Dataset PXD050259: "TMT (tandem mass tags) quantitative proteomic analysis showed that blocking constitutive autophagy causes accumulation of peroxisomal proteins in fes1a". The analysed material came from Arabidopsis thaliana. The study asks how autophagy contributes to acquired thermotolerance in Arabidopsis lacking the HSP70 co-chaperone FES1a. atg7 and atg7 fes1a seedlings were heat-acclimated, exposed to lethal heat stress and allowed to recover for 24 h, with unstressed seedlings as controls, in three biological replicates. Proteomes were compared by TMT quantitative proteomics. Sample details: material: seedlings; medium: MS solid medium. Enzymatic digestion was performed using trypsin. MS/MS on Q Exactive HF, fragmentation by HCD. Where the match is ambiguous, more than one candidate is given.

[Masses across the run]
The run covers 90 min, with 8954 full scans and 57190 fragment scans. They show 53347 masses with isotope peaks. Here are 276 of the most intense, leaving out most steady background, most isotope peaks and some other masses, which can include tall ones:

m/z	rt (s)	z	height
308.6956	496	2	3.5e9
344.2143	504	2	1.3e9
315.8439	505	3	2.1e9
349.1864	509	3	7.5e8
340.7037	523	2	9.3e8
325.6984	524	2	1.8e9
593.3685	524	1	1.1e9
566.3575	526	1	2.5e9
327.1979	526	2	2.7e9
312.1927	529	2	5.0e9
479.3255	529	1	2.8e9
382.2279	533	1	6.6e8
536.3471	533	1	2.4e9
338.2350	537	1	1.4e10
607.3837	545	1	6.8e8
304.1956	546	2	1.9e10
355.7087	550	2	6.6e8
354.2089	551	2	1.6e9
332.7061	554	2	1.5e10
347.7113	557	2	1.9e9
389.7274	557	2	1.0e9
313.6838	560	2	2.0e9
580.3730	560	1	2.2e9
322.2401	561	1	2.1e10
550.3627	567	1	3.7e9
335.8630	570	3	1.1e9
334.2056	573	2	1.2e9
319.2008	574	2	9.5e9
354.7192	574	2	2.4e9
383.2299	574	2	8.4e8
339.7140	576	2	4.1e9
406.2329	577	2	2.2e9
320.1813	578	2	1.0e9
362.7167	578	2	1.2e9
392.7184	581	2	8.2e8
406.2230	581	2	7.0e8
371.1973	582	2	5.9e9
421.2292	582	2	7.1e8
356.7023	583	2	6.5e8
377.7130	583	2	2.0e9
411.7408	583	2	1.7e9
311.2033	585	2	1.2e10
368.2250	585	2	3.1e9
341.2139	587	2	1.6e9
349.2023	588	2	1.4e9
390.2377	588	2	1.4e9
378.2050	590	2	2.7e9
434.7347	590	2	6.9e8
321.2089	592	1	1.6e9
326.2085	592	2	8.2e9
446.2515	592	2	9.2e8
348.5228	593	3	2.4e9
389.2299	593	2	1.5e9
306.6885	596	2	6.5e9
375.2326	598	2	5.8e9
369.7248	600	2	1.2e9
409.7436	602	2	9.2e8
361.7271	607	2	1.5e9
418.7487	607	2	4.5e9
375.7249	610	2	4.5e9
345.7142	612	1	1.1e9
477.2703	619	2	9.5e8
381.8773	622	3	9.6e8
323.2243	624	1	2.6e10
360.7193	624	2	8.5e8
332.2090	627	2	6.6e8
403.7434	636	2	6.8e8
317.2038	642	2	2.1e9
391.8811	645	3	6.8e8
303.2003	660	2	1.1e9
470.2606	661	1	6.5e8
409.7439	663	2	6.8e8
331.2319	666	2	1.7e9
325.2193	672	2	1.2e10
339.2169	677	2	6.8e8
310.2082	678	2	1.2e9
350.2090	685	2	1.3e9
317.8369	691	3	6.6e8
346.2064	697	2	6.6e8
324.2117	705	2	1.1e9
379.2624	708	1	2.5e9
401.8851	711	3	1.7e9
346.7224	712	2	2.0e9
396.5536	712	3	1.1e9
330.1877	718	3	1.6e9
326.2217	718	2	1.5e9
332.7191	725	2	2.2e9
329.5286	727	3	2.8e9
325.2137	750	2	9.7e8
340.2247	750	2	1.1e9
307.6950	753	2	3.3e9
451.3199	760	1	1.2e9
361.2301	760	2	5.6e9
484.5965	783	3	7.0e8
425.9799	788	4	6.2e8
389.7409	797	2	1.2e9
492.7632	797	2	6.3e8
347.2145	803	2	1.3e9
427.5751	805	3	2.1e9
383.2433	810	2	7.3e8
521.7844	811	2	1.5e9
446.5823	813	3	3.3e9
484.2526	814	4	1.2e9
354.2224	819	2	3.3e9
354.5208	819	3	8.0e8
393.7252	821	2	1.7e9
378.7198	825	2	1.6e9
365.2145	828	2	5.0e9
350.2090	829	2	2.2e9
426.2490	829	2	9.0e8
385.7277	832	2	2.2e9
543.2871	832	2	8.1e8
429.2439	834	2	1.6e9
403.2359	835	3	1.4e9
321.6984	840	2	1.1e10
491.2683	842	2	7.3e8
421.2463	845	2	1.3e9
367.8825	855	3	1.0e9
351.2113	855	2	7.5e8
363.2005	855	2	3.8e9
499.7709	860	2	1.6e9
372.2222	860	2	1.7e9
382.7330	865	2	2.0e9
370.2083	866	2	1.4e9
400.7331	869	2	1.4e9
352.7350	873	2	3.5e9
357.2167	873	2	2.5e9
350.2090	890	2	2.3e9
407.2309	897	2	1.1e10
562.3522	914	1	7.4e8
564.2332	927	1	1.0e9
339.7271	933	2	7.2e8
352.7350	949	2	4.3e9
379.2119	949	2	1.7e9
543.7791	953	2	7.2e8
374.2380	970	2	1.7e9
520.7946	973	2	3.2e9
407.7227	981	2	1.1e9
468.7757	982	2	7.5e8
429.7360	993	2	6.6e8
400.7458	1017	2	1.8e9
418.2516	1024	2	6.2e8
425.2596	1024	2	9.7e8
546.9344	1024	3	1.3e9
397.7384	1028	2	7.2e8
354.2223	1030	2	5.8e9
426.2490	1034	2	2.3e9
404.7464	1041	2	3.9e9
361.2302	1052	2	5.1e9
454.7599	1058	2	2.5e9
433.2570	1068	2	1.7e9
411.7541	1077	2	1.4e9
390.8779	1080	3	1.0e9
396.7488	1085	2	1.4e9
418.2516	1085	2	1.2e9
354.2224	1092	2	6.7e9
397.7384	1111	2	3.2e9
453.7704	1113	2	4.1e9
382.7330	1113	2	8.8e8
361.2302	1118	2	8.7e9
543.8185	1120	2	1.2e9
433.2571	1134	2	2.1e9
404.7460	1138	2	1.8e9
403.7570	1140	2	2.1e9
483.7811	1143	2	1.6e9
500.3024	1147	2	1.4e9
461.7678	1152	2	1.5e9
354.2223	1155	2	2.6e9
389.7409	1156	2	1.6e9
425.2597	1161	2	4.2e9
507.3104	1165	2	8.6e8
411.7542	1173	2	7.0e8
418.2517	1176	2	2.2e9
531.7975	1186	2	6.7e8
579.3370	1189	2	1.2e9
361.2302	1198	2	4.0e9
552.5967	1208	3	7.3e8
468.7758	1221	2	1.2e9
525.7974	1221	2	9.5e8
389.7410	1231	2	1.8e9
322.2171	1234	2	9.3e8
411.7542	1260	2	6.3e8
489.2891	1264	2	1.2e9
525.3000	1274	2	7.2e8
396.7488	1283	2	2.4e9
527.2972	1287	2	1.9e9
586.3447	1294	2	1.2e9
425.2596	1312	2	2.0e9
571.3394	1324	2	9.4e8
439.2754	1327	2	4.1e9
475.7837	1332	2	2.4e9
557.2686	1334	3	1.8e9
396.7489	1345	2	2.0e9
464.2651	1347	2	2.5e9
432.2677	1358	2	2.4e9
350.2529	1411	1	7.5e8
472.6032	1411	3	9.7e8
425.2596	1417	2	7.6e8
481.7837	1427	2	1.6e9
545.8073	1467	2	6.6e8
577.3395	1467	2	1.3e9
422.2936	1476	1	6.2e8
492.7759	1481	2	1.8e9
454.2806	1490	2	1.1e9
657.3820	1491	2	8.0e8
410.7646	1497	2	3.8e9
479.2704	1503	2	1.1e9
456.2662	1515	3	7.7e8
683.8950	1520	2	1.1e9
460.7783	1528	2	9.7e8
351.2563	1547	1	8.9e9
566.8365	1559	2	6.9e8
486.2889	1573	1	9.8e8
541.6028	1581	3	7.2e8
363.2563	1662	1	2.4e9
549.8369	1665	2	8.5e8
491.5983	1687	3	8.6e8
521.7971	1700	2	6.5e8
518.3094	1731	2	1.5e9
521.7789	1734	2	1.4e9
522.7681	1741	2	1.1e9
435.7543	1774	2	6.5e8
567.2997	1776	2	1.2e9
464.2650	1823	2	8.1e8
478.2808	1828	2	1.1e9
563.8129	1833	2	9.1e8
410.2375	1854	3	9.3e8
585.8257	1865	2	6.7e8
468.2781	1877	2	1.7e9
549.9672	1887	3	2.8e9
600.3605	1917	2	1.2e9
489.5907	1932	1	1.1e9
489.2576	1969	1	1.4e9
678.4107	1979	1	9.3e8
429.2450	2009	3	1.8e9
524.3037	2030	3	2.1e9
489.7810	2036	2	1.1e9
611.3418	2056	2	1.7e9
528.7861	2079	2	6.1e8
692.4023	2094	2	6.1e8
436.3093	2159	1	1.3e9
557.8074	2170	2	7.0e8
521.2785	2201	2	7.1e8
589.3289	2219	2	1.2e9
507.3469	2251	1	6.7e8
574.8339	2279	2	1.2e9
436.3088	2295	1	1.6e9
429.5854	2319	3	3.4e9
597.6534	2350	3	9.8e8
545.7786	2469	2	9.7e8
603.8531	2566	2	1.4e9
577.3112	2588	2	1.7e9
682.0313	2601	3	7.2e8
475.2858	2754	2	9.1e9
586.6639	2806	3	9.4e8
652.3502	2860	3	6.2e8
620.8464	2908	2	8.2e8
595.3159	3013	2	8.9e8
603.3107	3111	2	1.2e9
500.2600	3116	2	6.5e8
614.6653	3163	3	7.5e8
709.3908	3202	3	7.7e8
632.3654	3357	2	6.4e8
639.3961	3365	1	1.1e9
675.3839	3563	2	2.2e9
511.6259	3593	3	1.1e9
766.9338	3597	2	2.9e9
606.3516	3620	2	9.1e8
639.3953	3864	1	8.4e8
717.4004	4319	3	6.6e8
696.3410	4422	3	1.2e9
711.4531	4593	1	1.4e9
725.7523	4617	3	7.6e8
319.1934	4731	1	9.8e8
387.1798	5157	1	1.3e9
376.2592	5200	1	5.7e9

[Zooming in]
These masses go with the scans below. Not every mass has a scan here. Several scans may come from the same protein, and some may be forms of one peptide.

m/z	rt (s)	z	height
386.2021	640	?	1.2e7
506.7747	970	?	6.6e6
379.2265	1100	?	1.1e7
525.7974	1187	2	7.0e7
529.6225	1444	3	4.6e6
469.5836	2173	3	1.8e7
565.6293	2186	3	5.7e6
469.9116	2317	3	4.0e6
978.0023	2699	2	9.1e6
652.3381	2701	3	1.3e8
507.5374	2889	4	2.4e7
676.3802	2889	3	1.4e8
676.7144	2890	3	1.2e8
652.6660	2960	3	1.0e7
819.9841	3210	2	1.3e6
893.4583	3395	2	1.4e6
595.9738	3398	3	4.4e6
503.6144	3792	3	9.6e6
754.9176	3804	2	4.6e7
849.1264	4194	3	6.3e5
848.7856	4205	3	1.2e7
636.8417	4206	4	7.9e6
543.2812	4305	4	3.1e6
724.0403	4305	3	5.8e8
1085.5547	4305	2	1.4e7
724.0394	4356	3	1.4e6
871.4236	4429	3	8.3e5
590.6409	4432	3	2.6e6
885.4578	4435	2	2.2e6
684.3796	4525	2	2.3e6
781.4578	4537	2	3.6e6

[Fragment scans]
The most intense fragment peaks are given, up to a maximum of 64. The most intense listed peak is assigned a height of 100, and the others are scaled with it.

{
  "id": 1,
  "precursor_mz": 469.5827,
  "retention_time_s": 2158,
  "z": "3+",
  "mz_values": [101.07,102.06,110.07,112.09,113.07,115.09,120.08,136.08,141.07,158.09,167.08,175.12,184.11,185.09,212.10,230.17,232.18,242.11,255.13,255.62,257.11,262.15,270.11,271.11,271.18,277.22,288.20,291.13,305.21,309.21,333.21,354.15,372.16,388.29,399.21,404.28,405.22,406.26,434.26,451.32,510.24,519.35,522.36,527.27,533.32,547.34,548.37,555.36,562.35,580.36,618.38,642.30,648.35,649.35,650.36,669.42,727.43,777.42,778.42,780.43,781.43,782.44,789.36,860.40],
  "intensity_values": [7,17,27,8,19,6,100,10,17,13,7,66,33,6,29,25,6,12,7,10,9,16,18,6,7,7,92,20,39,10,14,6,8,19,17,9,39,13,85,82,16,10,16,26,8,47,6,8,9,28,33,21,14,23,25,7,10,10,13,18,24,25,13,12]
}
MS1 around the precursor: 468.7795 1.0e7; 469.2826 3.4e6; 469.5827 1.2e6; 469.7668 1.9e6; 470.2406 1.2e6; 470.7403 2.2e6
Fragment ions: 175.12 [y1] | 262.15 [y2] | 399.21 [y3] | 527.27 [y4] | 642.30 [y5] | 789.36 [y6] | 860.40 [y7] | 434.26 [b1] | 547.34 [b2] | 618.38 [b3] | 158.09 [y1-NH3] | 510.24 [y4-NH3] | 255.13 [y4-H2O^2] | 255.62 [y4-NH3^2] | 406.26 [a1] | 519.35 [a2] | 101.07 [imm Q] | 102.06 [imm E] | 110.07 [imm H] | 112.09 [imm R-NH3] | 120.08 [imm F] | 305.21 [whole tag]
ID: [TMTpro]-EIAFDQHSR (0.99)
Source protein: Chaperonin 60 subunit alpha 1, chloroplastic (CPN60A1, P21238)

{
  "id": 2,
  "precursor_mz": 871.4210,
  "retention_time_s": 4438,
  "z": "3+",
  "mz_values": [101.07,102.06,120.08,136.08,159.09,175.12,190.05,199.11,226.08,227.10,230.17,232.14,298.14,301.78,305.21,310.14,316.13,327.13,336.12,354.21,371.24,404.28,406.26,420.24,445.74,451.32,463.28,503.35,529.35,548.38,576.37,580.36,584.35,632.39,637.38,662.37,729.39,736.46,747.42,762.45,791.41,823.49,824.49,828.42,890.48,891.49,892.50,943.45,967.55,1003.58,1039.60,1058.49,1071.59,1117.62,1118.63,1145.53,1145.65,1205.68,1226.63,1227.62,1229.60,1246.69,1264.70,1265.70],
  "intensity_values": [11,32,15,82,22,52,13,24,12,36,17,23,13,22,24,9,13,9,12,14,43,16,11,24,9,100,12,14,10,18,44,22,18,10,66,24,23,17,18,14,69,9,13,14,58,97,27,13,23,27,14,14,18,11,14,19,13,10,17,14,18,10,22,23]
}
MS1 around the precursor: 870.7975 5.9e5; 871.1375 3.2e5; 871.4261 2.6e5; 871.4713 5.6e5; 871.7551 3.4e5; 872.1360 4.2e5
Fragment ions: 175.12 [y1] | 371.24 [y3] | 584.35 [y5] | 828.42 [y7] | 943.45 [y8] | 406.26 [b1] | 463.28 [b2] | 576.37 [b3] | 762.45 [b4] | 891.49 [b5] | 354.21 [y3-NH3] | 548.38 [a3] | 336.12 [YGD internal] | 101.07 [imm Q] | 102.06 [imm E] | 136.08 [imm Y] | 159.09 [imm W] | 305.21 [whole tag]
ID: [TMTpro]-TGIWEYGDIQSDDEDNVPVR (0.99)
Source protein: Ribonuclease TUDOR 2 (TSN2, Q9FLT0)

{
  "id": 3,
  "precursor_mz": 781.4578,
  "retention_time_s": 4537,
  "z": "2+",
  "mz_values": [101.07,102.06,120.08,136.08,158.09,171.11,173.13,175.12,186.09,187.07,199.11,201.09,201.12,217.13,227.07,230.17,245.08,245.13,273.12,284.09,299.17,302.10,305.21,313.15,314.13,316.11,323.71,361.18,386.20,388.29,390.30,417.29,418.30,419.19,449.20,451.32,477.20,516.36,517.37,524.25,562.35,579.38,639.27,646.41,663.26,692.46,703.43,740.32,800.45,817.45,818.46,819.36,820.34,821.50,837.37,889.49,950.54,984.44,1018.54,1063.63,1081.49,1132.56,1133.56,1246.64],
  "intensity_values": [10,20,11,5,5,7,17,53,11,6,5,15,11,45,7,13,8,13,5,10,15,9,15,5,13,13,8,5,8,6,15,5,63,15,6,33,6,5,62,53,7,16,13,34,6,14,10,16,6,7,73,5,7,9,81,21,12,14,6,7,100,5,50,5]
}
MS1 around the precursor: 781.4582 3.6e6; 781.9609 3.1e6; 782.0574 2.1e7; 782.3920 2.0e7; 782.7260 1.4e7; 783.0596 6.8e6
Fragment ions: 451.32 [y1] | 579.38 [y2] | 692.46 [y3] | 821.50 [y4] | 950.54 [y5] | 1063.63 [y6] | 201.12 [b2] | 386.20 [b4] | 562.35 [y2-NH3] | 173.13 [a2] | 101.07 [imm Q] | 102.06 [imm E] | 305.21 [whole tag]
ID: TVQGLIEELQK[TMTpro] (0.90)
Source protein: Chaperonin 60 subunit alpha 1, chloroplastic (CPN60A1, P21238)

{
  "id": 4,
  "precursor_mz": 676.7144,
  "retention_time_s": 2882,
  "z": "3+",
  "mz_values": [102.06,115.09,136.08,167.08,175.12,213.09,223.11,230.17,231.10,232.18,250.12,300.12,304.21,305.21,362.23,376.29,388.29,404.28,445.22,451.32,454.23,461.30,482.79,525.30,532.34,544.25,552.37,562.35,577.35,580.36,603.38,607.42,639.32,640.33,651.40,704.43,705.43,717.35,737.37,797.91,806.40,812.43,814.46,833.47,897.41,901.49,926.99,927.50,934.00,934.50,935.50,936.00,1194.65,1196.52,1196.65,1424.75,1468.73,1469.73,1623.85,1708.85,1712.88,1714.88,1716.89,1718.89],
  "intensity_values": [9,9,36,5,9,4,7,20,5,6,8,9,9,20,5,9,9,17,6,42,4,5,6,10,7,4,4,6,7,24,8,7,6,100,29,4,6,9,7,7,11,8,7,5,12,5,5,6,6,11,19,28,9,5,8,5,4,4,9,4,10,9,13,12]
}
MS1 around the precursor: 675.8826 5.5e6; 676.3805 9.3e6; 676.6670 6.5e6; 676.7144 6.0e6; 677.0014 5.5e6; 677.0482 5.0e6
Fragment ions: 451.32 [y1] | 607.42 [y2] | 304.21 [y2^2] | 482.79 [y5^2] | 1424.75 [y9] | 1623.85 [y12] | 812.43 [y12^2] | 404.28 [b1] | 461.30 [b2] | 532.34 [b3] | 603.38 [b4] | 704.43 [b5] | 833.47 [b6] | 705.43 [y3-NH3] | 376.29 [a1] | 102.06 [imm E] | 305.21 [whole tag]
ID: [TMTpro]-VGAATETELEDRK[TMTpro] via the M+1 peak (0.99)
Source protein: Chaperonin 60 subunit alpha 1, chloroplastic (CPN60A1, P21238)

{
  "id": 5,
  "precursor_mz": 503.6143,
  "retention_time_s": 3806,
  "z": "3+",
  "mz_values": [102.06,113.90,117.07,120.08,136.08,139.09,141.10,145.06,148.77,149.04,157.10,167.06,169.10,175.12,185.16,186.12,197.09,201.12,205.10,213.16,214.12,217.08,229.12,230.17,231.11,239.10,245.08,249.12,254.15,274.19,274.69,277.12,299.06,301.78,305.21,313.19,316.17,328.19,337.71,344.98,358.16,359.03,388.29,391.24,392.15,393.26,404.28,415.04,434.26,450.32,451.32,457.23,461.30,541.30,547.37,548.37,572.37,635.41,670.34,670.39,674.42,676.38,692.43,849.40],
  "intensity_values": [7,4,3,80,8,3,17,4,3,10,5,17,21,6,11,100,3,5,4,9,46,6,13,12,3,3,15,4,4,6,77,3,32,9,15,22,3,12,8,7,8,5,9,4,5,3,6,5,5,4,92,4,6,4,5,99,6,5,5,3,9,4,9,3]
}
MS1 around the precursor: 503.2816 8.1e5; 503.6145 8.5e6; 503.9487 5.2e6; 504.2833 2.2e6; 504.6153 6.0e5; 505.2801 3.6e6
Fragment ions: 451.32 [y1] | 548.37 [y2] | 274.69 [y2^2] | 635.41 [y3] | 692.43 [y4] | 214.12 [b2] | 313.19 [b3] | 541.30 [b5] | 670.34 [b6] | 674.42 [y4-H2O] | 337.71 [y4-H2O^2] | 197.09 [b2-NH3] | 186.12 [a2] | 117.07 [GS-CO internal] | 145.06 [GS internal] | 185.16 [VL-CO internal] | 201.12 [LD-CO internal] | 205.10 [FG internal] | 213.16 [VL internal] | 217.08 [DE-CO internal] | 229.12 [LD internal] | 245.08 [DE internal] | 249.12 [EF-CO internal] | 277.12 [EF internal] | 328.19 [VLD internal] | 358.16 [LDE internal] | 392.15 [DEF internal] | 457.23 [VLDE internal] | 102.06 [imm E] | 120.08 [imm F] | 305.21 [whole tag]
ID: NVVLDEFGSPK[TMTpro] (0.99)
Source protein: Chaperonin 60 subunit alpha 1, chloroplastic (CPN60A1, P21238)

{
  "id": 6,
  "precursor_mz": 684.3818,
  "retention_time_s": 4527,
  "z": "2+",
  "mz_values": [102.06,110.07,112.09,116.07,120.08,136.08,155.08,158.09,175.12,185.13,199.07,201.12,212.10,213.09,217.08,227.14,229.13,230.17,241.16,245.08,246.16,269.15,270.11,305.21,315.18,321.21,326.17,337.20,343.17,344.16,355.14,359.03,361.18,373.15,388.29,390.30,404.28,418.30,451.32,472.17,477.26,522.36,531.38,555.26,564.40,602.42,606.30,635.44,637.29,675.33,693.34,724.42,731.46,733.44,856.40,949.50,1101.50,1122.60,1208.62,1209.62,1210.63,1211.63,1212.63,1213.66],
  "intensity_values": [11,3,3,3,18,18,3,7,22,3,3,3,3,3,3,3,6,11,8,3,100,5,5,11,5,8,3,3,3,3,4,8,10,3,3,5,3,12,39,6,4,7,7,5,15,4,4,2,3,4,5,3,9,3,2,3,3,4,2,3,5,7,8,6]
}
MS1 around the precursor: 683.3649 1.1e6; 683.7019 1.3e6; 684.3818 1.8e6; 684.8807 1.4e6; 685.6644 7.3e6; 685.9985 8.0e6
Fragment ions: 175.12 [y1] | 246.16 [y2] | 361.18 [y3] | 637.29 [y5] | 418.30 [b1] | 531.38 [b2] | 602.42 [b3] | 731.46 [b4] | 1122.60 [b7] | 158.09 [y1-NH3] | 229.13 [y2-NH3] | 343.17 [y3-H2O] | 344.16 [y3-NH3] | 390.30 [a1] | 185.13 [LA internal] | 217.08 [EN[Deamidated]-CO internal] | 245.08 [EN[Deamidated] internal] | 102.06 [imm E] | 112.09 [imm R-NH3] | 120.08 [imm F] | 305.21 [whole tag]
ID: [TMTpro]-LLAEFEN[Deamidated]AR (0.99)
Source protein: Chaperonin 60 subunit alpha 1, chloroplastic (CPN60A1, P21238)

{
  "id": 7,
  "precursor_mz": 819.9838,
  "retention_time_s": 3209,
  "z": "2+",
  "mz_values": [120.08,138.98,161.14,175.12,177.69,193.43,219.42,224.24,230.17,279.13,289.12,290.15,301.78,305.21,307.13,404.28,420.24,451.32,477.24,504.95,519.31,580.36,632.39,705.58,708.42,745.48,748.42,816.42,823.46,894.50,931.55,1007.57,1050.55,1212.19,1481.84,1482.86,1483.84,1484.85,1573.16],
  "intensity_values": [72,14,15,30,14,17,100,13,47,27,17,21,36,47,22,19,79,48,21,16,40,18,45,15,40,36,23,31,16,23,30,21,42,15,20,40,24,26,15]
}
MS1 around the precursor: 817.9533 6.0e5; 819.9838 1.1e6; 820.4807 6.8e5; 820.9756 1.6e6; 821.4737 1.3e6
Fragment ions: 451.32 [y1] | 580.36 [y2] | 708.42 [y3] | 823.46 [y4] | 894.50 [y5] | 1007.57 [y6] | 420.24 [b1] | 519.31 [b2] | 632.39 [b3] | 745.48 [b4] | 931.55 [b6] | 305.21 [whole tag]
ID: [TMTpro]-DVIIADQEK[TMTpro] (0.99)
Source protein: DEK domain-containing chromatin-associated protein 2 (DEK2, Q84JB7)

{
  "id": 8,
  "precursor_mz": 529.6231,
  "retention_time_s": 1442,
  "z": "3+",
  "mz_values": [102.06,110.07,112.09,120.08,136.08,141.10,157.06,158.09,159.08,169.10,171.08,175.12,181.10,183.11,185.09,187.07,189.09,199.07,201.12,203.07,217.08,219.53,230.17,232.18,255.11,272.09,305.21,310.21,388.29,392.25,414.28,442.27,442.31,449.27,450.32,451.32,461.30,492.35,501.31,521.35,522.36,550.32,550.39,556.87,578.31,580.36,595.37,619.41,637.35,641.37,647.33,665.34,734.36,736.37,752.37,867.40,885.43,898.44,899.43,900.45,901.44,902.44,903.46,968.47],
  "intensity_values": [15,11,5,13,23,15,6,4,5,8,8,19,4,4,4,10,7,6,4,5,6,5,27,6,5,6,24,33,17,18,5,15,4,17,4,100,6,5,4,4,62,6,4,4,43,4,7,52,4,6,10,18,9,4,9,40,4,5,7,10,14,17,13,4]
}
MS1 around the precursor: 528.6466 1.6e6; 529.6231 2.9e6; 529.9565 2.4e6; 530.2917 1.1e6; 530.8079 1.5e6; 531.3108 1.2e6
Fragment ions: 451.32 [y1] | 522.36 [y2] | 619.41 [y3] | 310.21 [y3^2] | 392.25 [b1] | 449.27 [b2] | 578.31 [b3] | 665.34 [b4] | 752.37 [b5] | 867.40 [b6] | 647.33 [b4-H2O] | 734.36 [b5-H2O] | 550.32 [a3] | 637.35 [a4] | 141.10 [PA-CO internal] | 159.08 [GE-CO internal] | 169.10 [PA internal] | 187.07 [GE internal] | 189.09 [ES-CO internal] | 199.07 [ES-H2O internal] | 203.07 [SD internal] | 217.08 [ES internal] | 102.06 [imm E] | 305.21 [whole tag]
ID: [TMTpro]-SGESSDTPAK[TMTpro] (0.99)
Source protein: DEK domain-containing chromatin-associated protein 2 (DEK2, Q84JB7)

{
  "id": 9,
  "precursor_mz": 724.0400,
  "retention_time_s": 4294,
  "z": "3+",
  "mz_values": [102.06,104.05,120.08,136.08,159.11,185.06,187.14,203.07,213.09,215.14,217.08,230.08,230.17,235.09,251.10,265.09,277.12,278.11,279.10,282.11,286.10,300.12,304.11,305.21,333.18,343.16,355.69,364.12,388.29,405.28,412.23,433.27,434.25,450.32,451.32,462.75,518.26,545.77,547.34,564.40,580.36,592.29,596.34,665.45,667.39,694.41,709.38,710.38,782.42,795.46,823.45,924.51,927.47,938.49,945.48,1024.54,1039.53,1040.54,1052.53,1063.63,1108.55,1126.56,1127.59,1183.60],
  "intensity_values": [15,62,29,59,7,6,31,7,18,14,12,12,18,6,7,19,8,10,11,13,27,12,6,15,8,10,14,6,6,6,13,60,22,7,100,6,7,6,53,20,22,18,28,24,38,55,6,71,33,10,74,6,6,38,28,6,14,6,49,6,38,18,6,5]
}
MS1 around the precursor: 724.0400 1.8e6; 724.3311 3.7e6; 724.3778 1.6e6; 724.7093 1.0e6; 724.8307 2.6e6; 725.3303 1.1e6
Fragment ions: 451.32 [y1] | 580.36 [y2] | 667.39 [y3] | 782.42 [y4] | 945.48 [y5] | 434.25 [b1] | 547.34 [b2] | 694.41 [b3] | 823.45 [b4] | 1039.53 [b6] | 1126.56 [b7] | 927.47 [y5-H2O] | 1108.55 [b7-H2O] | 795.46 [a4] | 185.06 [DS-H2O internal] | 203.07 [DS internal] | 217.08 [TD internal] | 251.10 [YD-CO internal] | 277.12 [FE internal] | 279.10 [YD internal] | 286.10 [TDS-H2O internal] | 304.11 [TDS internal] | 102.06 [imm E] | 120.08 [imm F] | 136.08 [imm Y] | 305.21 [whole tag]
ID: [TMTpro]-ELFETDSVYDSEK[TMTpro] (0.99)
Source protein: Chaperonin 60 subunit alpha 1, chloroplastic (CPN60A1, P21238)

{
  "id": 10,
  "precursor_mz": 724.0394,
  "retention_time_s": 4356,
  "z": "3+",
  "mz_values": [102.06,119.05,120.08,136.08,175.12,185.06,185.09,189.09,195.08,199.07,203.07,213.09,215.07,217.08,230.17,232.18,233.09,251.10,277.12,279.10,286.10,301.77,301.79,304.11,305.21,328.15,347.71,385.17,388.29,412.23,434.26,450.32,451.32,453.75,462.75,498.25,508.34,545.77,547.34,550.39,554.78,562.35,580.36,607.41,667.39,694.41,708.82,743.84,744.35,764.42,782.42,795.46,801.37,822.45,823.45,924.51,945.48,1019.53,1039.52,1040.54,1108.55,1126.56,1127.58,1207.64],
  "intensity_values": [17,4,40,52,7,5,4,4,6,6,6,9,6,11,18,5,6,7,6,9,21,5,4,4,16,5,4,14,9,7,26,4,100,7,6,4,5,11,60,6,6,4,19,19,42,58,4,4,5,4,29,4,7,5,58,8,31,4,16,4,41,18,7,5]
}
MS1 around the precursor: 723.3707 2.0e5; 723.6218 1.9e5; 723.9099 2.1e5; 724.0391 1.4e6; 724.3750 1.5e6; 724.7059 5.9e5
Same precursor as scan 9. Recurring here: scan 9's b4, b6, b7, y1, y2, y3, y4 and y5.
Fragment ions: 451.32 [y1] | 580.36 [y2] | 667.39 [y3] | 782.42 [y4] | 945.48 [y5] | 434.26 [b1] | 547.34 [b2] | 694.41 [b3] | 823.45 [b4] | 924.51 [b5] | 1039.52 [b6] | 1126.56 [b7] | 562.35 [y2-H2O] | 764.42 [y4-H2O] | 1108.55 [b7-H2O] | 795.46 [a4] | 185.06 [DS-H2O internal] | 189.09 [TD-CO internal] | 199.07 [TD-H2O internal] | 203.07 [DS internal] | 217.08 [TD internal] | 251.10 [YD-CO internal] | 277.12 [FE internal] | 279.10 [YD internal] | 286.10 [TDS-H2O internal] | 304.11 [TDS internal] | 102.06 [imm E] | 120.08 [imm F] | 136.08 [imm Y] | 305.21 [whole tag]
ID: [TMTpro]-ELFETDSVYDSEK[TMTpro] (0.99)
Source protein: Chaperonin 60 subunit alpha 1, chloroplastic (CPN60A1, P21238)

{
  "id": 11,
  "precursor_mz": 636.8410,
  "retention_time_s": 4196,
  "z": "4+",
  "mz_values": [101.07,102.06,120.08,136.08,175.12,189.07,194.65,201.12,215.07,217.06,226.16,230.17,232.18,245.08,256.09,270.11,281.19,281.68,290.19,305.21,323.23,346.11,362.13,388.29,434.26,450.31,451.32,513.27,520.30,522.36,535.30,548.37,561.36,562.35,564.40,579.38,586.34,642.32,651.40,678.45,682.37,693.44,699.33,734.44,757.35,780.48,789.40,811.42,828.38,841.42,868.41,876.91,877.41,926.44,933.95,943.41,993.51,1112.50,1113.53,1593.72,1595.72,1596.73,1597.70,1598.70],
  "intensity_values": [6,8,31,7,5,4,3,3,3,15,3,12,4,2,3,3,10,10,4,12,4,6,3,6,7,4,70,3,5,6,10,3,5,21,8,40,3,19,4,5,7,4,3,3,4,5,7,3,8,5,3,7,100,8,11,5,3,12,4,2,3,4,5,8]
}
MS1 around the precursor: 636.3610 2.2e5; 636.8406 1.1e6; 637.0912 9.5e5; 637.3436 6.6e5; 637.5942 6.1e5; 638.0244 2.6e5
Fragment ions: 451.32 [y1] | 226.16 [y1^2] | 579.38 [y2] | 290.19 [y2^2] | 678.45 [y3] | 434.26 [b1] | 535.30 [b2] | 682.37 [b3] | 811.42 [b4] | 926.44 [b5] | 1112.50 [b7] | 699.33 [b9^2] | 877.41 [b13^2] | 933.95 [b14^2] | 562.35 [y2-NH3] | 281.68 [y2-NH3^2] | 868.41 [b13-H2O^2] | 245.08 [ED internal] | 101.07 [imm Q] | 102.06 [imm E] | 120.08 [imm F] | 305.21 [whole tag]
ID: [TMTpro]-ETFEDADERLGADIVQK[TMTpro] (0.99)
Source protein: Chaperonin 60 subunit alpha 1, chloroplastic (CPN60A1, P21238)

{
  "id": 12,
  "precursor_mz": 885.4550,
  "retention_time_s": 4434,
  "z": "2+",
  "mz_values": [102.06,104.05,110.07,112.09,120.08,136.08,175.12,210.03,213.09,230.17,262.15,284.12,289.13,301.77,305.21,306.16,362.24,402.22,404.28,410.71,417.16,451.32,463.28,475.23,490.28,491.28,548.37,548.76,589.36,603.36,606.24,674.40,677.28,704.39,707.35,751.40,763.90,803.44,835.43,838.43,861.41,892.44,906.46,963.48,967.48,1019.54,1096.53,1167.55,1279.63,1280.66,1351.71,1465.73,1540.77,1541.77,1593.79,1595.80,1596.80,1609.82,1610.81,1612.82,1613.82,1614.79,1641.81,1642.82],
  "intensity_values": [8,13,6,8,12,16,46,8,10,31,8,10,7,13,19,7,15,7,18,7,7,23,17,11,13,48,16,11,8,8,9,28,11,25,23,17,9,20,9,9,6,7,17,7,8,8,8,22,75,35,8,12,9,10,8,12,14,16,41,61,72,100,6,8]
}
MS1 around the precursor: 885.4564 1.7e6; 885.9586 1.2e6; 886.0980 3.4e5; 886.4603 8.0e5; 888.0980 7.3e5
Fragment ions: 175.12 [y1] | 306.16 [y2] | 490.28 [y4] | 603.36 [y5] | 674.40 [y6] | 803.44 [y7] | 1279.63 [y11] | 362.24 [b1] | 491.28 [b2] | 751.40 [b4] | 838.43 [b5] | 967.48 [b6] | 1096.53 [b7] | 1167.55 [b8] | 1595.80 [b12] | 289.13 [y2-NH3] | 402.22 [y3-NH3] | 463.28 [a2] | 677.28 [PYSEEA internal] | 102.06 [imm E] | 104.05 [imm M] | 112.09 [imm R-NH3] | 136.08 [imm Y] | 305.21 [whole tag] | 1596.80 [b12 isotope]
ID: [TMTpro]-GEPYSEEAIALMR (0.99)
Source protein: Ribonuclease TUDOR 2 (TSN2, Q9FLT0)

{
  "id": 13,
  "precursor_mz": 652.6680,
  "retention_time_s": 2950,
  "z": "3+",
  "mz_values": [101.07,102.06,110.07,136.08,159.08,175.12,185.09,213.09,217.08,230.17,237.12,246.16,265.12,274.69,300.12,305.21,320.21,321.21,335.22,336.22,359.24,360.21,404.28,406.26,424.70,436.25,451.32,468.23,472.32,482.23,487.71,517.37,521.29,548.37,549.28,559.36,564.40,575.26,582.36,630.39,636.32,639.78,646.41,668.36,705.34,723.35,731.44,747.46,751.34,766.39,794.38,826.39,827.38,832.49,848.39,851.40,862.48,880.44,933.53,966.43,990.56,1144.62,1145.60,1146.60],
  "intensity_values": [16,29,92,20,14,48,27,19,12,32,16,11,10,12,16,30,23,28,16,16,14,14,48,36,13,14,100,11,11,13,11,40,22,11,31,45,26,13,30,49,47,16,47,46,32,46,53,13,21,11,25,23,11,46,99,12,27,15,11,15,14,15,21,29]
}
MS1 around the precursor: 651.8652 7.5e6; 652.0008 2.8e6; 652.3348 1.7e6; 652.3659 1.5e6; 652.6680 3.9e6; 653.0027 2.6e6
Fragment ions: 175.12 [y1] | 246.16 [y2] | 359.24 [y3] | 472.32 [y4] | 559.36 [y5] | 630.39 [y6] | 731.44 [y7] | 832.49 [y8] | 933.53 [y9] | 990.56 [y10] | 406.26 [b1] | 521.29 [b2] | 636.32 [b3] | 723.35 [b4] | 794.38 [b5] | 851.40 [b6] | 966.43 [b7] | 705.34 [b4-H2O] | 766.39 [a5] | 305.21 [whole tag]
ID: [TMTpro]-TN[Deamidated]DSAGDGTTTASILAR (0.99)
Source protein: Chaperonin 60 subunit alpha 1, chloroplastic (CPN60A1, P21238)

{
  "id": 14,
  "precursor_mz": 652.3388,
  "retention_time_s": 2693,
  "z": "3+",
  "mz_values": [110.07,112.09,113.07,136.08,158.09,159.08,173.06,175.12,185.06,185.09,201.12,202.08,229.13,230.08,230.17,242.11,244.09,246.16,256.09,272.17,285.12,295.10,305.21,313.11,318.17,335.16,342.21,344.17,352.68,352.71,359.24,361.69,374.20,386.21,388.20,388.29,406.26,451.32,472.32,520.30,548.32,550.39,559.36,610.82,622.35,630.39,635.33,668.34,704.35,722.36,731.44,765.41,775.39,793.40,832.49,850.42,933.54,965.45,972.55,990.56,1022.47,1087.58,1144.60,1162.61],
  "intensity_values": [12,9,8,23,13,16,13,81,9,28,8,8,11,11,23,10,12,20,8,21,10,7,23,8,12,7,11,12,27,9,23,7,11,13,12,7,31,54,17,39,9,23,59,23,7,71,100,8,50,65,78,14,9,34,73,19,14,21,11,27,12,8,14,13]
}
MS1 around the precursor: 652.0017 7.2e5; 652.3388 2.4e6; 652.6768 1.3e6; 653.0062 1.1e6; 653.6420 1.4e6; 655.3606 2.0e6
Against scan 13, this peptide measures about 0.99 Da lighter. Shared peaks include scan 13's y3, y4, y5, y6, y7, y8, y9 and y10. Shifted by that mass: scan 13's b2 to 520.30, b3 to 635.33, b4 to 722.36, b5 to 793.40, b6 to 850.42.
Fragment ions: 175.12 [y1] | 246.16 [y2] | 359.24 [y3] | 472.32 [y4] | 559.36 [y5] | 630.39 [y6] | 731.44 [y7] | 832.49 [y8] | 933.54 [y9] | 990.56 [y10] | 1162.61 [y12] | 406.26 [b1] | 520.30 [b2] | 635.33 [b3] | 722.36 [b4] | 793.40 [b5] | 850.42 [b6] | 965.45 [b7] | 1022.47 [b8] | 158.09 [y1-NH3] | 229.13 [y2-NH3] | 342.21 [y3-NH3] | 972.55 [y10-H2O] | 1087.58 [y11-H2O] | 1144.60 [y12-H2O] | 704.35 [b4-H2O] | 765.41 [a5] | 159.08 [SA internal] | 173.06 [GD internal] | 201.12 [SI internal] | 202.08 [ND-CO internal] | 230.08 [ND internal] | 244.09 [AGD internal] | 112.09 [imm R-NH3] | 305.21 [whole tag]
ID: [TMTpro]-TNDSAGDGTTTASILAR (0.99)
Source protein: Chaperonin 60 subunit alpha 1, chloroplastic (CPN60A1, P21238)

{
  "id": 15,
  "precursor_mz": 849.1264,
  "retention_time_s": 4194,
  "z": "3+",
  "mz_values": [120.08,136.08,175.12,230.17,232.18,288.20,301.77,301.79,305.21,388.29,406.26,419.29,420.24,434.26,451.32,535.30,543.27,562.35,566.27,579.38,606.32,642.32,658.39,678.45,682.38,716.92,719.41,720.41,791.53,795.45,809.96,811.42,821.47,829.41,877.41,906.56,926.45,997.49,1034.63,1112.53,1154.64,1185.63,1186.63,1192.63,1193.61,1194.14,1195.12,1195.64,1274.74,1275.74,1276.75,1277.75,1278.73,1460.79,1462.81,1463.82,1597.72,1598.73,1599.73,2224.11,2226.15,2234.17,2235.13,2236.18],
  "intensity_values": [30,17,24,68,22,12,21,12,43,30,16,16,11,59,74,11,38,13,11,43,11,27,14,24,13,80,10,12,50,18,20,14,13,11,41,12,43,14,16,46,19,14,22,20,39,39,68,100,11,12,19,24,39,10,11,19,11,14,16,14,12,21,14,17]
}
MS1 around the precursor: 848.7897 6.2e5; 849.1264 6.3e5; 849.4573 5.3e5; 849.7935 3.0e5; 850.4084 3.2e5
Fragment ions: 451.32 [y1] | 579.38 [y2] | 678.45 [y3] | 791.53 [y4] | 906.56 [y5] | 1034.63 [y7] | 716.92 [y10^2] | 809.96 [y12^2] | 434.26 [b1] | 535.30 [b2] | 682.38 [b3] | 811.42 [b4] | 926.45 [b5] | 997.49 [b6] | 877.41 [b13^2] | 562.35 [y2-NH3] | 406.26 [a1] | 120.08 [imm F] | 305.21 [whole tag]
ID: [TMTpro]-ETFEDADERLGADIVQK[TMTpro] via the M+1 peak (0.90)
Source protein: Chaperonin 60 subunit alpha 1, chloroplastic (CPN60A1, P21238)

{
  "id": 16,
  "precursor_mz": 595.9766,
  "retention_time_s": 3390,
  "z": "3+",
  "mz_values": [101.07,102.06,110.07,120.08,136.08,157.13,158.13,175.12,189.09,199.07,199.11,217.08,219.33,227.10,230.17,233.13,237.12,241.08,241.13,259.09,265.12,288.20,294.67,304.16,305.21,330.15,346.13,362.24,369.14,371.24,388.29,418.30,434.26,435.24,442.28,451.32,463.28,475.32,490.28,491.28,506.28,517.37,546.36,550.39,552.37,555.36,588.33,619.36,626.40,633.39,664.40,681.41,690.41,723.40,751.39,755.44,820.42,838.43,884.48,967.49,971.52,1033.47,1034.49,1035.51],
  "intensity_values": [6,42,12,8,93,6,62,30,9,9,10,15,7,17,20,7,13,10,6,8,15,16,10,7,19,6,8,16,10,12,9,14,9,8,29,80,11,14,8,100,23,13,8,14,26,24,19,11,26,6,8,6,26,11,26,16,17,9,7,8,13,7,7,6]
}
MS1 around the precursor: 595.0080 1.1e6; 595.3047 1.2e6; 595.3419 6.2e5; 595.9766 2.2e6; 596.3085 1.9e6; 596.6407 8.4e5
Against scan 12, the neutral mass is about 16.01 Da heavier. The peaks in common include that scan's b1, b2, b4, b5 and y1.
Fragment ions: 175.12 [y1] | 435.24 [y3] | 506.28 [y4] | 619.36 [y5] | 1035.51 [y9] | 362.24 [b1] | 491.28 [b2] | 588.33 [b3] | 751.39 [b4] | 838.43 [b5] | 371.24 [y3-CH4SO] | 442.28 [y4-CH4SO] | 555.36 [y5-CH4SO] | 626.40 [y6-CH4SO] | 755.44 [y7-CH4SO] | 884.48 [y8-CH4SO] | 971.52 [y9-CH4SO] | 820.42 [b5-H2O] | 463.28 [a2] | 723.40 [a4] | 346.13 [SEE internal] | 102.06 [imm E] | 136.08 [imm Y] | 305.21 [whole tag]
ID: [TMTpro]-GEPYSEEAIALM[Oxidation]R (0.90)
Source protein: Ribonuclease TUDOR 2 (TSN2, Q9FLT0)

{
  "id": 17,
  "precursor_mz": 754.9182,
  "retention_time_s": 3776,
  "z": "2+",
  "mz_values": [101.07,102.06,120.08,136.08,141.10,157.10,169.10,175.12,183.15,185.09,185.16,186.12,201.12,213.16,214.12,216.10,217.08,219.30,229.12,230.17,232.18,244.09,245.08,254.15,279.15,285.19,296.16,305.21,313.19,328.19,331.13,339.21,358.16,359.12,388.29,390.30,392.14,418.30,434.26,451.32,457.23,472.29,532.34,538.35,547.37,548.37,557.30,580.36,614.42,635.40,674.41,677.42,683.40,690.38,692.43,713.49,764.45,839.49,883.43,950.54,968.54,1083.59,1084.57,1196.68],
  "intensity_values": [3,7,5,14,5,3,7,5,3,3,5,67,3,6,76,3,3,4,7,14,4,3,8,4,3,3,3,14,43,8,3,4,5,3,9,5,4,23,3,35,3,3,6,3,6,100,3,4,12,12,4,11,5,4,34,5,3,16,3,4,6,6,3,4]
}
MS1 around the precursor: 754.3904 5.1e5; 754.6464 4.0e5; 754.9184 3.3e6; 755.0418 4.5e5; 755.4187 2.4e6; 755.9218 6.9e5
The same neutral mass as scan 5, in a different charge state. Recurring here: that scan's b2, b3, y1, y2, y3 and y4.
Fragment ions: 451.32 [y1] | 548.37 [y2] | 635.40 [y3] | 692.43 [y4] | 839.49 [y5] | 968.54 [y6] | 214.12 [b2] | 313.19 [b3] | 674.41 [y4-H2O] | 296.16 [b3-NH3] | 186.12 [a2] | 285.19 [a3] | 157.10 [SP-CO internal] | 185.09 [SP internal] | 185.16 [VL-CO internal] | 201.12 [LD-CO internal] | 213.16 [VL internal] | 217.08 [DE-CO internal] | 229.12 [LD internal] | 245.08 [DE internal] | 328.19 [VLD internal] | 358.16 [LDE internal] | 392.14 [DEF internal] | 457.23 [VLDE internal] | 102.06 [imm E] | 120.08 [imm F] | 305.21 [whole tag]
ID: NVVLDEFGSPK[TMTpro] (0.99)
Source protein: Chaperonin 60 subunit alpha 1, chloroplastic (CPN60A1, P21238)

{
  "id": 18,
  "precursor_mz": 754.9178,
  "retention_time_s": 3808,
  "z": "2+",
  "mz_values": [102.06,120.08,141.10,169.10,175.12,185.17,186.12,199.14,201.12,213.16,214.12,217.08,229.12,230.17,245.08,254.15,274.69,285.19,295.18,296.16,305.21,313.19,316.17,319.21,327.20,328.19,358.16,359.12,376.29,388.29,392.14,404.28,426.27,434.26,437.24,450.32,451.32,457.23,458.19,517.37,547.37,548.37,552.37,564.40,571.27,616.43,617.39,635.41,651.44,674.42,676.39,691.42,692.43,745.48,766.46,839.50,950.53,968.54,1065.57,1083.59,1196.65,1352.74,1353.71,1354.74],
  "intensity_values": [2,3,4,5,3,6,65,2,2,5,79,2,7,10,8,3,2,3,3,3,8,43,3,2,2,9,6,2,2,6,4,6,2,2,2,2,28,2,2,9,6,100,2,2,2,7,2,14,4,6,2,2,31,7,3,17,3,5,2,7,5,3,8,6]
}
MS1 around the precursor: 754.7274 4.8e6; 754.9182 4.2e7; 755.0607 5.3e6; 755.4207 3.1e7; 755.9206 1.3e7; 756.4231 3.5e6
Same neutral mass as scan 5, at another charge and at about the same time. The peaks in common include that scan's b2, b3, y1, y2, y3 and y4.
Fragment ions: 451.32 [y1] | 548.37 [y2] | 635.41 [y3] | 692.43 [y4] | 839.50 [y5] | 968.54 [y6] | 1196.65 [y8] | 214.12 [b2] | 313.19 [b3] | 426.27 [b4] | 617.39 [y3-H2O] | 674.42 [y4-H2O] | 950.53 [y6-H2O] | 295.18 [b3-H2O] | 296.16 [b3-NH3] | 186.12 [a2] | 285.19 [a3] | 185.17 [VL-CO internal] | 199.14 [VV internal] | 201.12 [LD-CO internal] | 213.16 [VL internal] | 217.08 [DE-CO internal] | 229.12 [LD internal] | 245.08 [DE internal] | 328.19 [VLD internal] | 358.16 [LDE internal] | 392.14 [DEF internal] | 457.23 [VLDE internal] | 102.06 [imm E] | 120.08 [imm F] | 305.21 [whole tag]
ID: NVVLDEFGSPK[TMTpro] (0.99)
Source protein: Chaperonin 60 subunit alpha 1, chloroplastic (CPN60A1, P21238)

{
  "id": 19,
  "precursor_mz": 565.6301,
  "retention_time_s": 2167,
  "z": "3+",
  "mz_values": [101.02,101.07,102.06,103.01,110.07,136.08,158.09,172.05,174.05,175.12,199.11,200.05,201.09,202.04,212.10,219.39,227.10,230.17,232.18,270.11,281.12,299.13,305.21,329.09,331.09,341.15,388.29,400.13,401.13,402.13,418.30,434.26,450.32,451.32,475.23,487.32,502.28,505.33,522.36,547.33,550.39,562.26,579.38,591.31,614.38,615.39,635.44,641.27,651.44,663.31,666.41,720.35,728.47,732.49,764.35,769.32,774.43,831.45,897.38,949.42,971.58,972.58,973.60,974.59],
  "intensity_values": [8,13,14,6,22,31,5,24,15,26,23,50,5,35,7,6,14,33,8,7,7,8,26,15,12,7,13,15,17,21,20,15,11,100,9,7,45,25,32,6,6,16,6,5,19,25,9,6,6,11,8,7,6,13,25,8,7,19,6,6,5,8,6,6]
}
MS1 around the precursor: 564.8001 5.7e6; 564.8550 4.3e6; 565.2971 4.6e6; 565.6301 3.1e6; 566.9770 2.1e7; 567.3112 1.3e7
Fragment ions: 175.12 [y1] | 475.23 [y5] | 562.26 [y6] | 663.31 [y7] | 764.35 [y8] | 418.30 [b1] | 505.33 [b2] | 774.43 [b5] | 831.45 [b6] | 158.09 [y1-NH3] | 487.32 [b2-H2O] | 305.21 [whole tag]
ID: [TMTpro]-ISPGDGVTTSGAGDR via the M+1 peak (0.99)
Source protein: Ribonuclease TUDOR 2 (TSN2, Q9FLT0)

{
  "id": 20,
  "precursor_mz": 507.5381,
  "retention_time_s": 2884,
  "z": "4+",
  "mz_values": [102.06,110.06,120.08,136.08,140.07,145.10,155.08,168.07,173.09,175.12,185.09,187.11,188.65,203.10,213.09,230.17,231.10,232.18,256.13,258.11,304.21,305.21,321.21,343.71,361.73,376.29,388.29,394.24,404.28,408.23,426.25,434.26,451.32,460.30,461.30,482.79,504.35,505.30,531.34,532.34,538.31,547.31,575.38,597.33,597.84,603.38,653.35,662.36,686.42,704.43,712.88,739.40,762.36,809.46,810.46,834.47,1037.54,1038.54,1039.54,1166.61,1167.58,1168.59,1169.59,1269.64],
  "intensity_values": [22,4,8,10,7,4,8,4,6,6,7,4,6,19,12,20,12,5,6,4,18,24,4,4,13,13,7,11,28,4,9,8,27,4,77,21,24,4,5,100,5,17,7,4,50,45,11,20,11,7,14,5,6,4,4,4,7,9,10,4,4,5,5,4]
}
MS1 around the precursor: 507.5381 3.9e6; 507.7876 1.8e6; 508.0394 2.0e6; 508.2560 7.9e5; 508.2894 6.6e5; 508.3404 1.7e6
Fragment ions: 451.32 [y1] | 304.21 [y2^2] | 361.73 [y3^2] | 426.25 [y4^2] | 482.79 [y5^2] | 547.31 [y6^2] | 597.84 [y7^2] | 662.36 [y8^2] | 712.88 [y9^2] | 404.28 [b1] | 461.30 [b2] | 532.34 [b3] | 603.38 [b4] | 704.43 [b5] | 834.47 [y4-NH3] | 538.31 [y6-H2O^2] | 653.35 [y8-H2O^2] | 739.40 [y10-H2O^2] | 686.42 [b5-H2O] | 376.29 [a1] | 504.35 [a3] | 575.38 [a4] | 145.10 [AT-CO internal] | 155.08 [AT-H2O internal] | 173.09 [AT internal] | 203.10 [TE-CO internal] | 213.09 [TE-H2O internal] | 231.10 [TE internal] | 102.06 [imm E] | 305.21 [whole tag]
ID: [TMTpro]-VGAATETELEDRK[TMTpro] (0.99)
Source protein: Chaperonin 60 subunit alpha 1, chloroplastic (CPN60A1, P21238)

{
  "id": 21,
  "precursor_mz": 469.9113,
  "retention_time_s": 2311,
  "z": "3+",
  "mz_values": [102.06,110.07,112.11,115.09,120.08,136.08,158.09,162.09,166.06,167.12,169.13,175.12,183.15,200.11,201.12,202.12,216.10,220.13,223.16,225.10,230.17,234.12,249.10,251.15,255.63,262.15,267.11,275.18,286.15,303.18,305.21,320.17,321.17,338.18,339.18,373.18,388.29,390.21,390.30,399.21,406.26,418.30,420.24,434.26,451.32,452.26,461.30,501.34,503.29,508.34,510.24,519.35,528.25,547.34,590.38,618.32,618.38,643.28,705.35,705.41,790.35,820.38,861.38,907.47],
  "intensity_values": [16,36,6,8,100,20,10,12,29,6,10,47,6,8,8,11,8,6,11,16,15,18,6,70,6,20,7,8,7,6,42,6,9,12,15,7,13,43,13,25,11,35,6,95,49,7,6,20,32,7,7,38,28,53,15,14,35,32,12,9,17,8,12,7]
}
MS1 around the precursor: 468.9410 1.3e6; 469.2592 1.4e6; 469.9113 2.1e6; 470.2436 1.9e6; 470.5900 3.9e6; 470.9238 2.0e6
Relative to scan 1, the neutral mass is about 0.99 Da heavier. The peaks in common include scan 1's b1, b2, b3, y1, y2 and y3. Moved by the same mass: that scan's y4 to 528.25, y5 to 643.28, y6 to 790.35, y7 to 861.38.
Fragment ions: 175.12 [y1] | 262.15 [y2] | 399.21 [y3] | 200.11 [y3^2] | 528.25 [y4] | 643.28 [y5] | 790.35 [y6] | 861.38 [y7] | 434.26 [b1] | 547.34 [b2] | 618.38 [b3] | 158.09 [y1-NH3] | 510.24 [y4-H2O] | 255.63 [y4-H2O^2] | 406.26 [a1] | 519.35 [a2] | 590.38 [a3] | 225.10 [HS internal] | 267.11 [Q[Deamidated]H internal] | 102.06 [imm E] | 110.07 [imm H] | 120.08 [imm F] | 305.21 [whole tag]
ID: [TMTpro]-EIAFDQ[Deamidated]HSR (0.99)
Source protein: Chaperonin 60 subunit alpha 1, chloroplastic (CPN60A1, P21238)

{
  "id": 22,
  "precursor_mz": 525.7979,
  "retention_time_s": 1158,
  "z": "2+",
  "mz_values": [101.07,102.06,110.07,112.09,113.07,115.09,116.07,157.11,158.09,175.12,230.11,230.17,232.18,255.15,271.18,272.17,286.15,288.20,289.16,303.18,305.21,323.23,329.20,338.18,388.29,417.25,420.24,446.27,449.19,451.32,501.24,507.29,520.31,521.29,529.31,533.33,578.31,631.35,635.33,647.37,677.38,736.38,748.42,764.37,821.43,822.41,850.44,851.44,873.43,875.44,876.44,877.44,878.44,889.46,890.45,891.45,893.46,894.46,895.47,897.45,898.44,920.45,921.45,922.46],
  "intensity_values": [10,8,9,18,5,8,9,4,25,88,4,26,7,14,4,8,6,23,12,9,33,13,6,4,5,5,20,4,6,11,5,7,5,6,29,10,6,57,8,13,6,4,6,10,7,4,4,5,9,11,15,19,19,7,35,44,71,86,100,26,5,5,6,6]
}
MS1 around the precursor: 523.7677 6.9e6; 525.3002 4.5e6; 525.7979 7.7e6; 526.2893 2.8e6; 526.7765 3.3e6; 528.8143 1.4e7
Fragment ions: 175.12 [y1] | 303.18 [y3] | 631.35 [y6] | 420.24 [b1] | 533.33 [b2] | 647.37 [b3] | 748.42 [b4] | 157.11 [y1-H2O] | 158.09 [y1-NH3] | 286.15 [y3-NH3] | 501.24 [y5-NH3] | 230.11 [TGA internal] | 112.09 [imm R-NH3] | 305.21 [whole tag]
ID: [TMTpro]-DLNTGAR (0.40)
Source protein: Polyprotein (Q9FLA4), if the peptide is right

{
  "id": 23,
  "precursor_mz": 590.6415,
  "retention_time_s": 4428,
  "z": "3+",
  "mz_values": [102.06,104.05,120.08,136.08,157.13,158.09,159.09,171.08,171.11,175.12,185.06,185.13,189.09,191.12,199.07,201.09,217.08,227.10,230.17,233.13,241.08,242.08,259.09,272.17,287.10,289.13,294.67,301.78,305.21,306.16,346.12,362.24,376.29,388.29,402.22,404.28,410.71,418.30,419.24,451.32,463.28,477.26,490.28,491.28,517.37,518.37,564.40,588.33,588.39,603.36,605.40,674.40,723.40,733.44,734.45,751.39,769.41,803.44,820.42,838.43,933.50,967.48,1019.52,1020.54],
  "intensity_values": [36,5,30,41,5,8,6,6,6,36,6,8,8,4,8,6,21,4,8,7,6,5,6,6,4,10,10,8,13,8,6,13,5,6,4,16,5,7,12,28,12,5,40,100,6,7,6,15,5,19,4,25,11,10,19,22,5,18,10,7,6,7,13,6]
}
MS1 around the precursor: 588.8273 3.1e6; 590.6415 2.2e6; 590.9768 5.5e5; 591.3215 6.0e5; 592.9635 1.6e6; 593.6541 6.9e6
Same neutral mass as scan 12, at another charge and at about the same time. Shared peaks include that scan's b4, b5, y1, y2, y4, y5, y6 and y7.
Fragment ions: 175.12 [y1] | 306.16 [y2] | 419.24 [y3] | 490.28 [y4] | 603.36 [y5] | 674.40 [y6] | 803.44 [y7] | 1019.52 [y9] | 362.24 [b1] | 491.28 [b2] | 588.33 [b3] | 751.39 [b4] | 838.43 [b5] | 158.09 [y1-NH3] | 289.13 [y2-NH3] | 402.22 [y3-NH3] | 820.42 [b5-H2O] | 463.28 [a2] | 723.40 [a4] | 157.13 [AI-CO internal] | 185.13 [AI internal] | 189.09 [SE-CO internal] | 199.07 [SE-H2O internal] | 201.09 [EA internal] | 217.08 [SE internal] | 227.10 [EP internal] | 241.08 [EE-H2O internal] | 259.09 [EE internal] | 346.12 [SEE internal] | 102.06 [imm E] | 104.05 [imm M] | 136.08 [imm Y] | 305.21 [whole tag]
ID: [TMTpro]-GEPYSEEAIALMR (0.99)
Source protein: Ribonuclease TUDOR 2 (TSN2, Q9FLT0)

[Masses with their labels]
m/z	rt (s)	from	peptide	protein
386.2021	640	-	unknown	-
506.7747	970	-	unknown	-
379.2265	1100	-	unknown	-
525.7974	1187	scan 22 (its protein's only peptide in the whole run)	[TMTpro]-DLNTGAR (only a guess)	Polyprotein (Q9FLA4), if the peptide is right (rests on one peptide)
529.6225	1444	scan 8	[TMTpro]-SGESSDTPAK[TMTpro]	DEK2
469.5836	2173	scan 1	[TMTpro]-EIAFDQHSR	CPN60A1
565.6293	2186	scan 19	[TMTpro]-ISPGDGVTTSGAGDR via the M+1 peak	TSN2
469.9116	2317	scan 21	[TMTpro]-EIAFDQ[Deamidated]HSR	CPN60A1
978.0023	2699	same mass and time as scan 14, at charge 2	[TMTpro]-TNDSAGDGTTTASILAR	CPN60A1
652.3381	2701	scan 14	[TMTpro]-TNDSAGDGTTTASILAR	CPN60A1
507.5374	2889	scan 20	[TMTpro]-VGAATETELEDRK[TMTpro]	CPN60A1
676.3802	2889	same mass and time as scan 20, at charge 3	[TMTpro]-VGAATETELEDRK[TMTpro]	CPN60A1
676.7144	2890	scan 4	[TMTpro]-VGAATETELEDRK[TMTpro] via the M+1 peak	CPN60A1
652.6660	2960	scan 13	[TMTpro]-TN[Deamidated]DSAGDGTTTASILAR	CPN60A1
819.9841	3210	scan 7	[TMTpro]-DVIIADQEK[TMTpro]	DEK2
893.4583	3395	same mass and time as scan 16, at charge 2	[TMTpro]-GEPYSEEAIALM[Oxidation]R	TSN2
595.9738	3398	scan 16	[TMTpro]-GEPYSEEAIALM[Oxidation]R	TSN2
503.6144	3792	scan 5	NVVLDEFGSPK[TMTpro]	CPN60A1
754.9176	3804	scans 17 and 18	NVVLDEFGSPK[TMTpro]	CPN60A1
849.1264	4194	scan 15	[TMTpro]-ETFEDADERLGADIVQK[TMTpro] via the M+1 peak	CPN60A1
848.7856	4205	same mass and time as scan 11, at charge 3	[TMTpro]-ETFEDADERLGADIVQK[TMTpro]	CPN60A1
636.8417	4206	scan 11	[TMTpro]-ETFEDADERLGADIVQK[TMTpro]	CPN60A1
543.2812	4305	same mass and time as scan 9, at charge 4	[TMTpro]-ELFETDSVYDSEK[TMTpro]	CPN60A1
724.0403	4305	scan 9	[TMTpro]-ELFETDSVYDSEK[TMTpro]	CPN60A1
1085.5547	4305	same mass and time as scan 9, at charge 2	[TMTpro]-ELFETDSVYDSEK[TMTpro]	CPN60A1
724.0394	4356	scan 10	[TMTpro]-ELFETDSVYDSEK[TMTpro]	CPN60A1
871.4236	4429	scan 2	[TMTpro]-TGIWEYGDIQSDDEDNVPVR	TSN2
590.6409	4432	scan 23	[TMTpro]-GEPYSEEAIALMR	TSN2
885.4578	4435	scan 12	[TMTpro]-GEPYSEEAIALMR	TSN2
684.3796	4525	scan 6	[TMTpro]-LLAEFEN[Deamidated]AR	CPN60A1
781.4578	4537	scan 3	TVQGLIEELQK[TMTpro]	CPN60A1

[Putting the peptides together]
- Scans 1, 3, 4, 5, 6, 9, 10, 11, 13, 14, 15, 17, 18, 20 and 21: 8 peptides of Chaperonin 60 subunit alpha 1, chloroplastic (CPN60A1, P21238). These scans cover residues 50-58, 82-92, 125-141, 167-177, 255-263, 396-408, 425-437 and 475-491 of its 586 residues.
- Scans 2, 12, 16, 19 and 23: 3 peptides of Ribonuclease TUDOR 2 (TSN2, Q9FLT0). These scans cover residues 464-478, 621-633 and 961-980 of its 985 residues.
- Scans 7 and 8: 2 peptides of DEK domain-containing chromatin-associated protein 2 (DEK2, Q84JB7). These scans cover residues 244-252 and 265-274 of its 530 residues.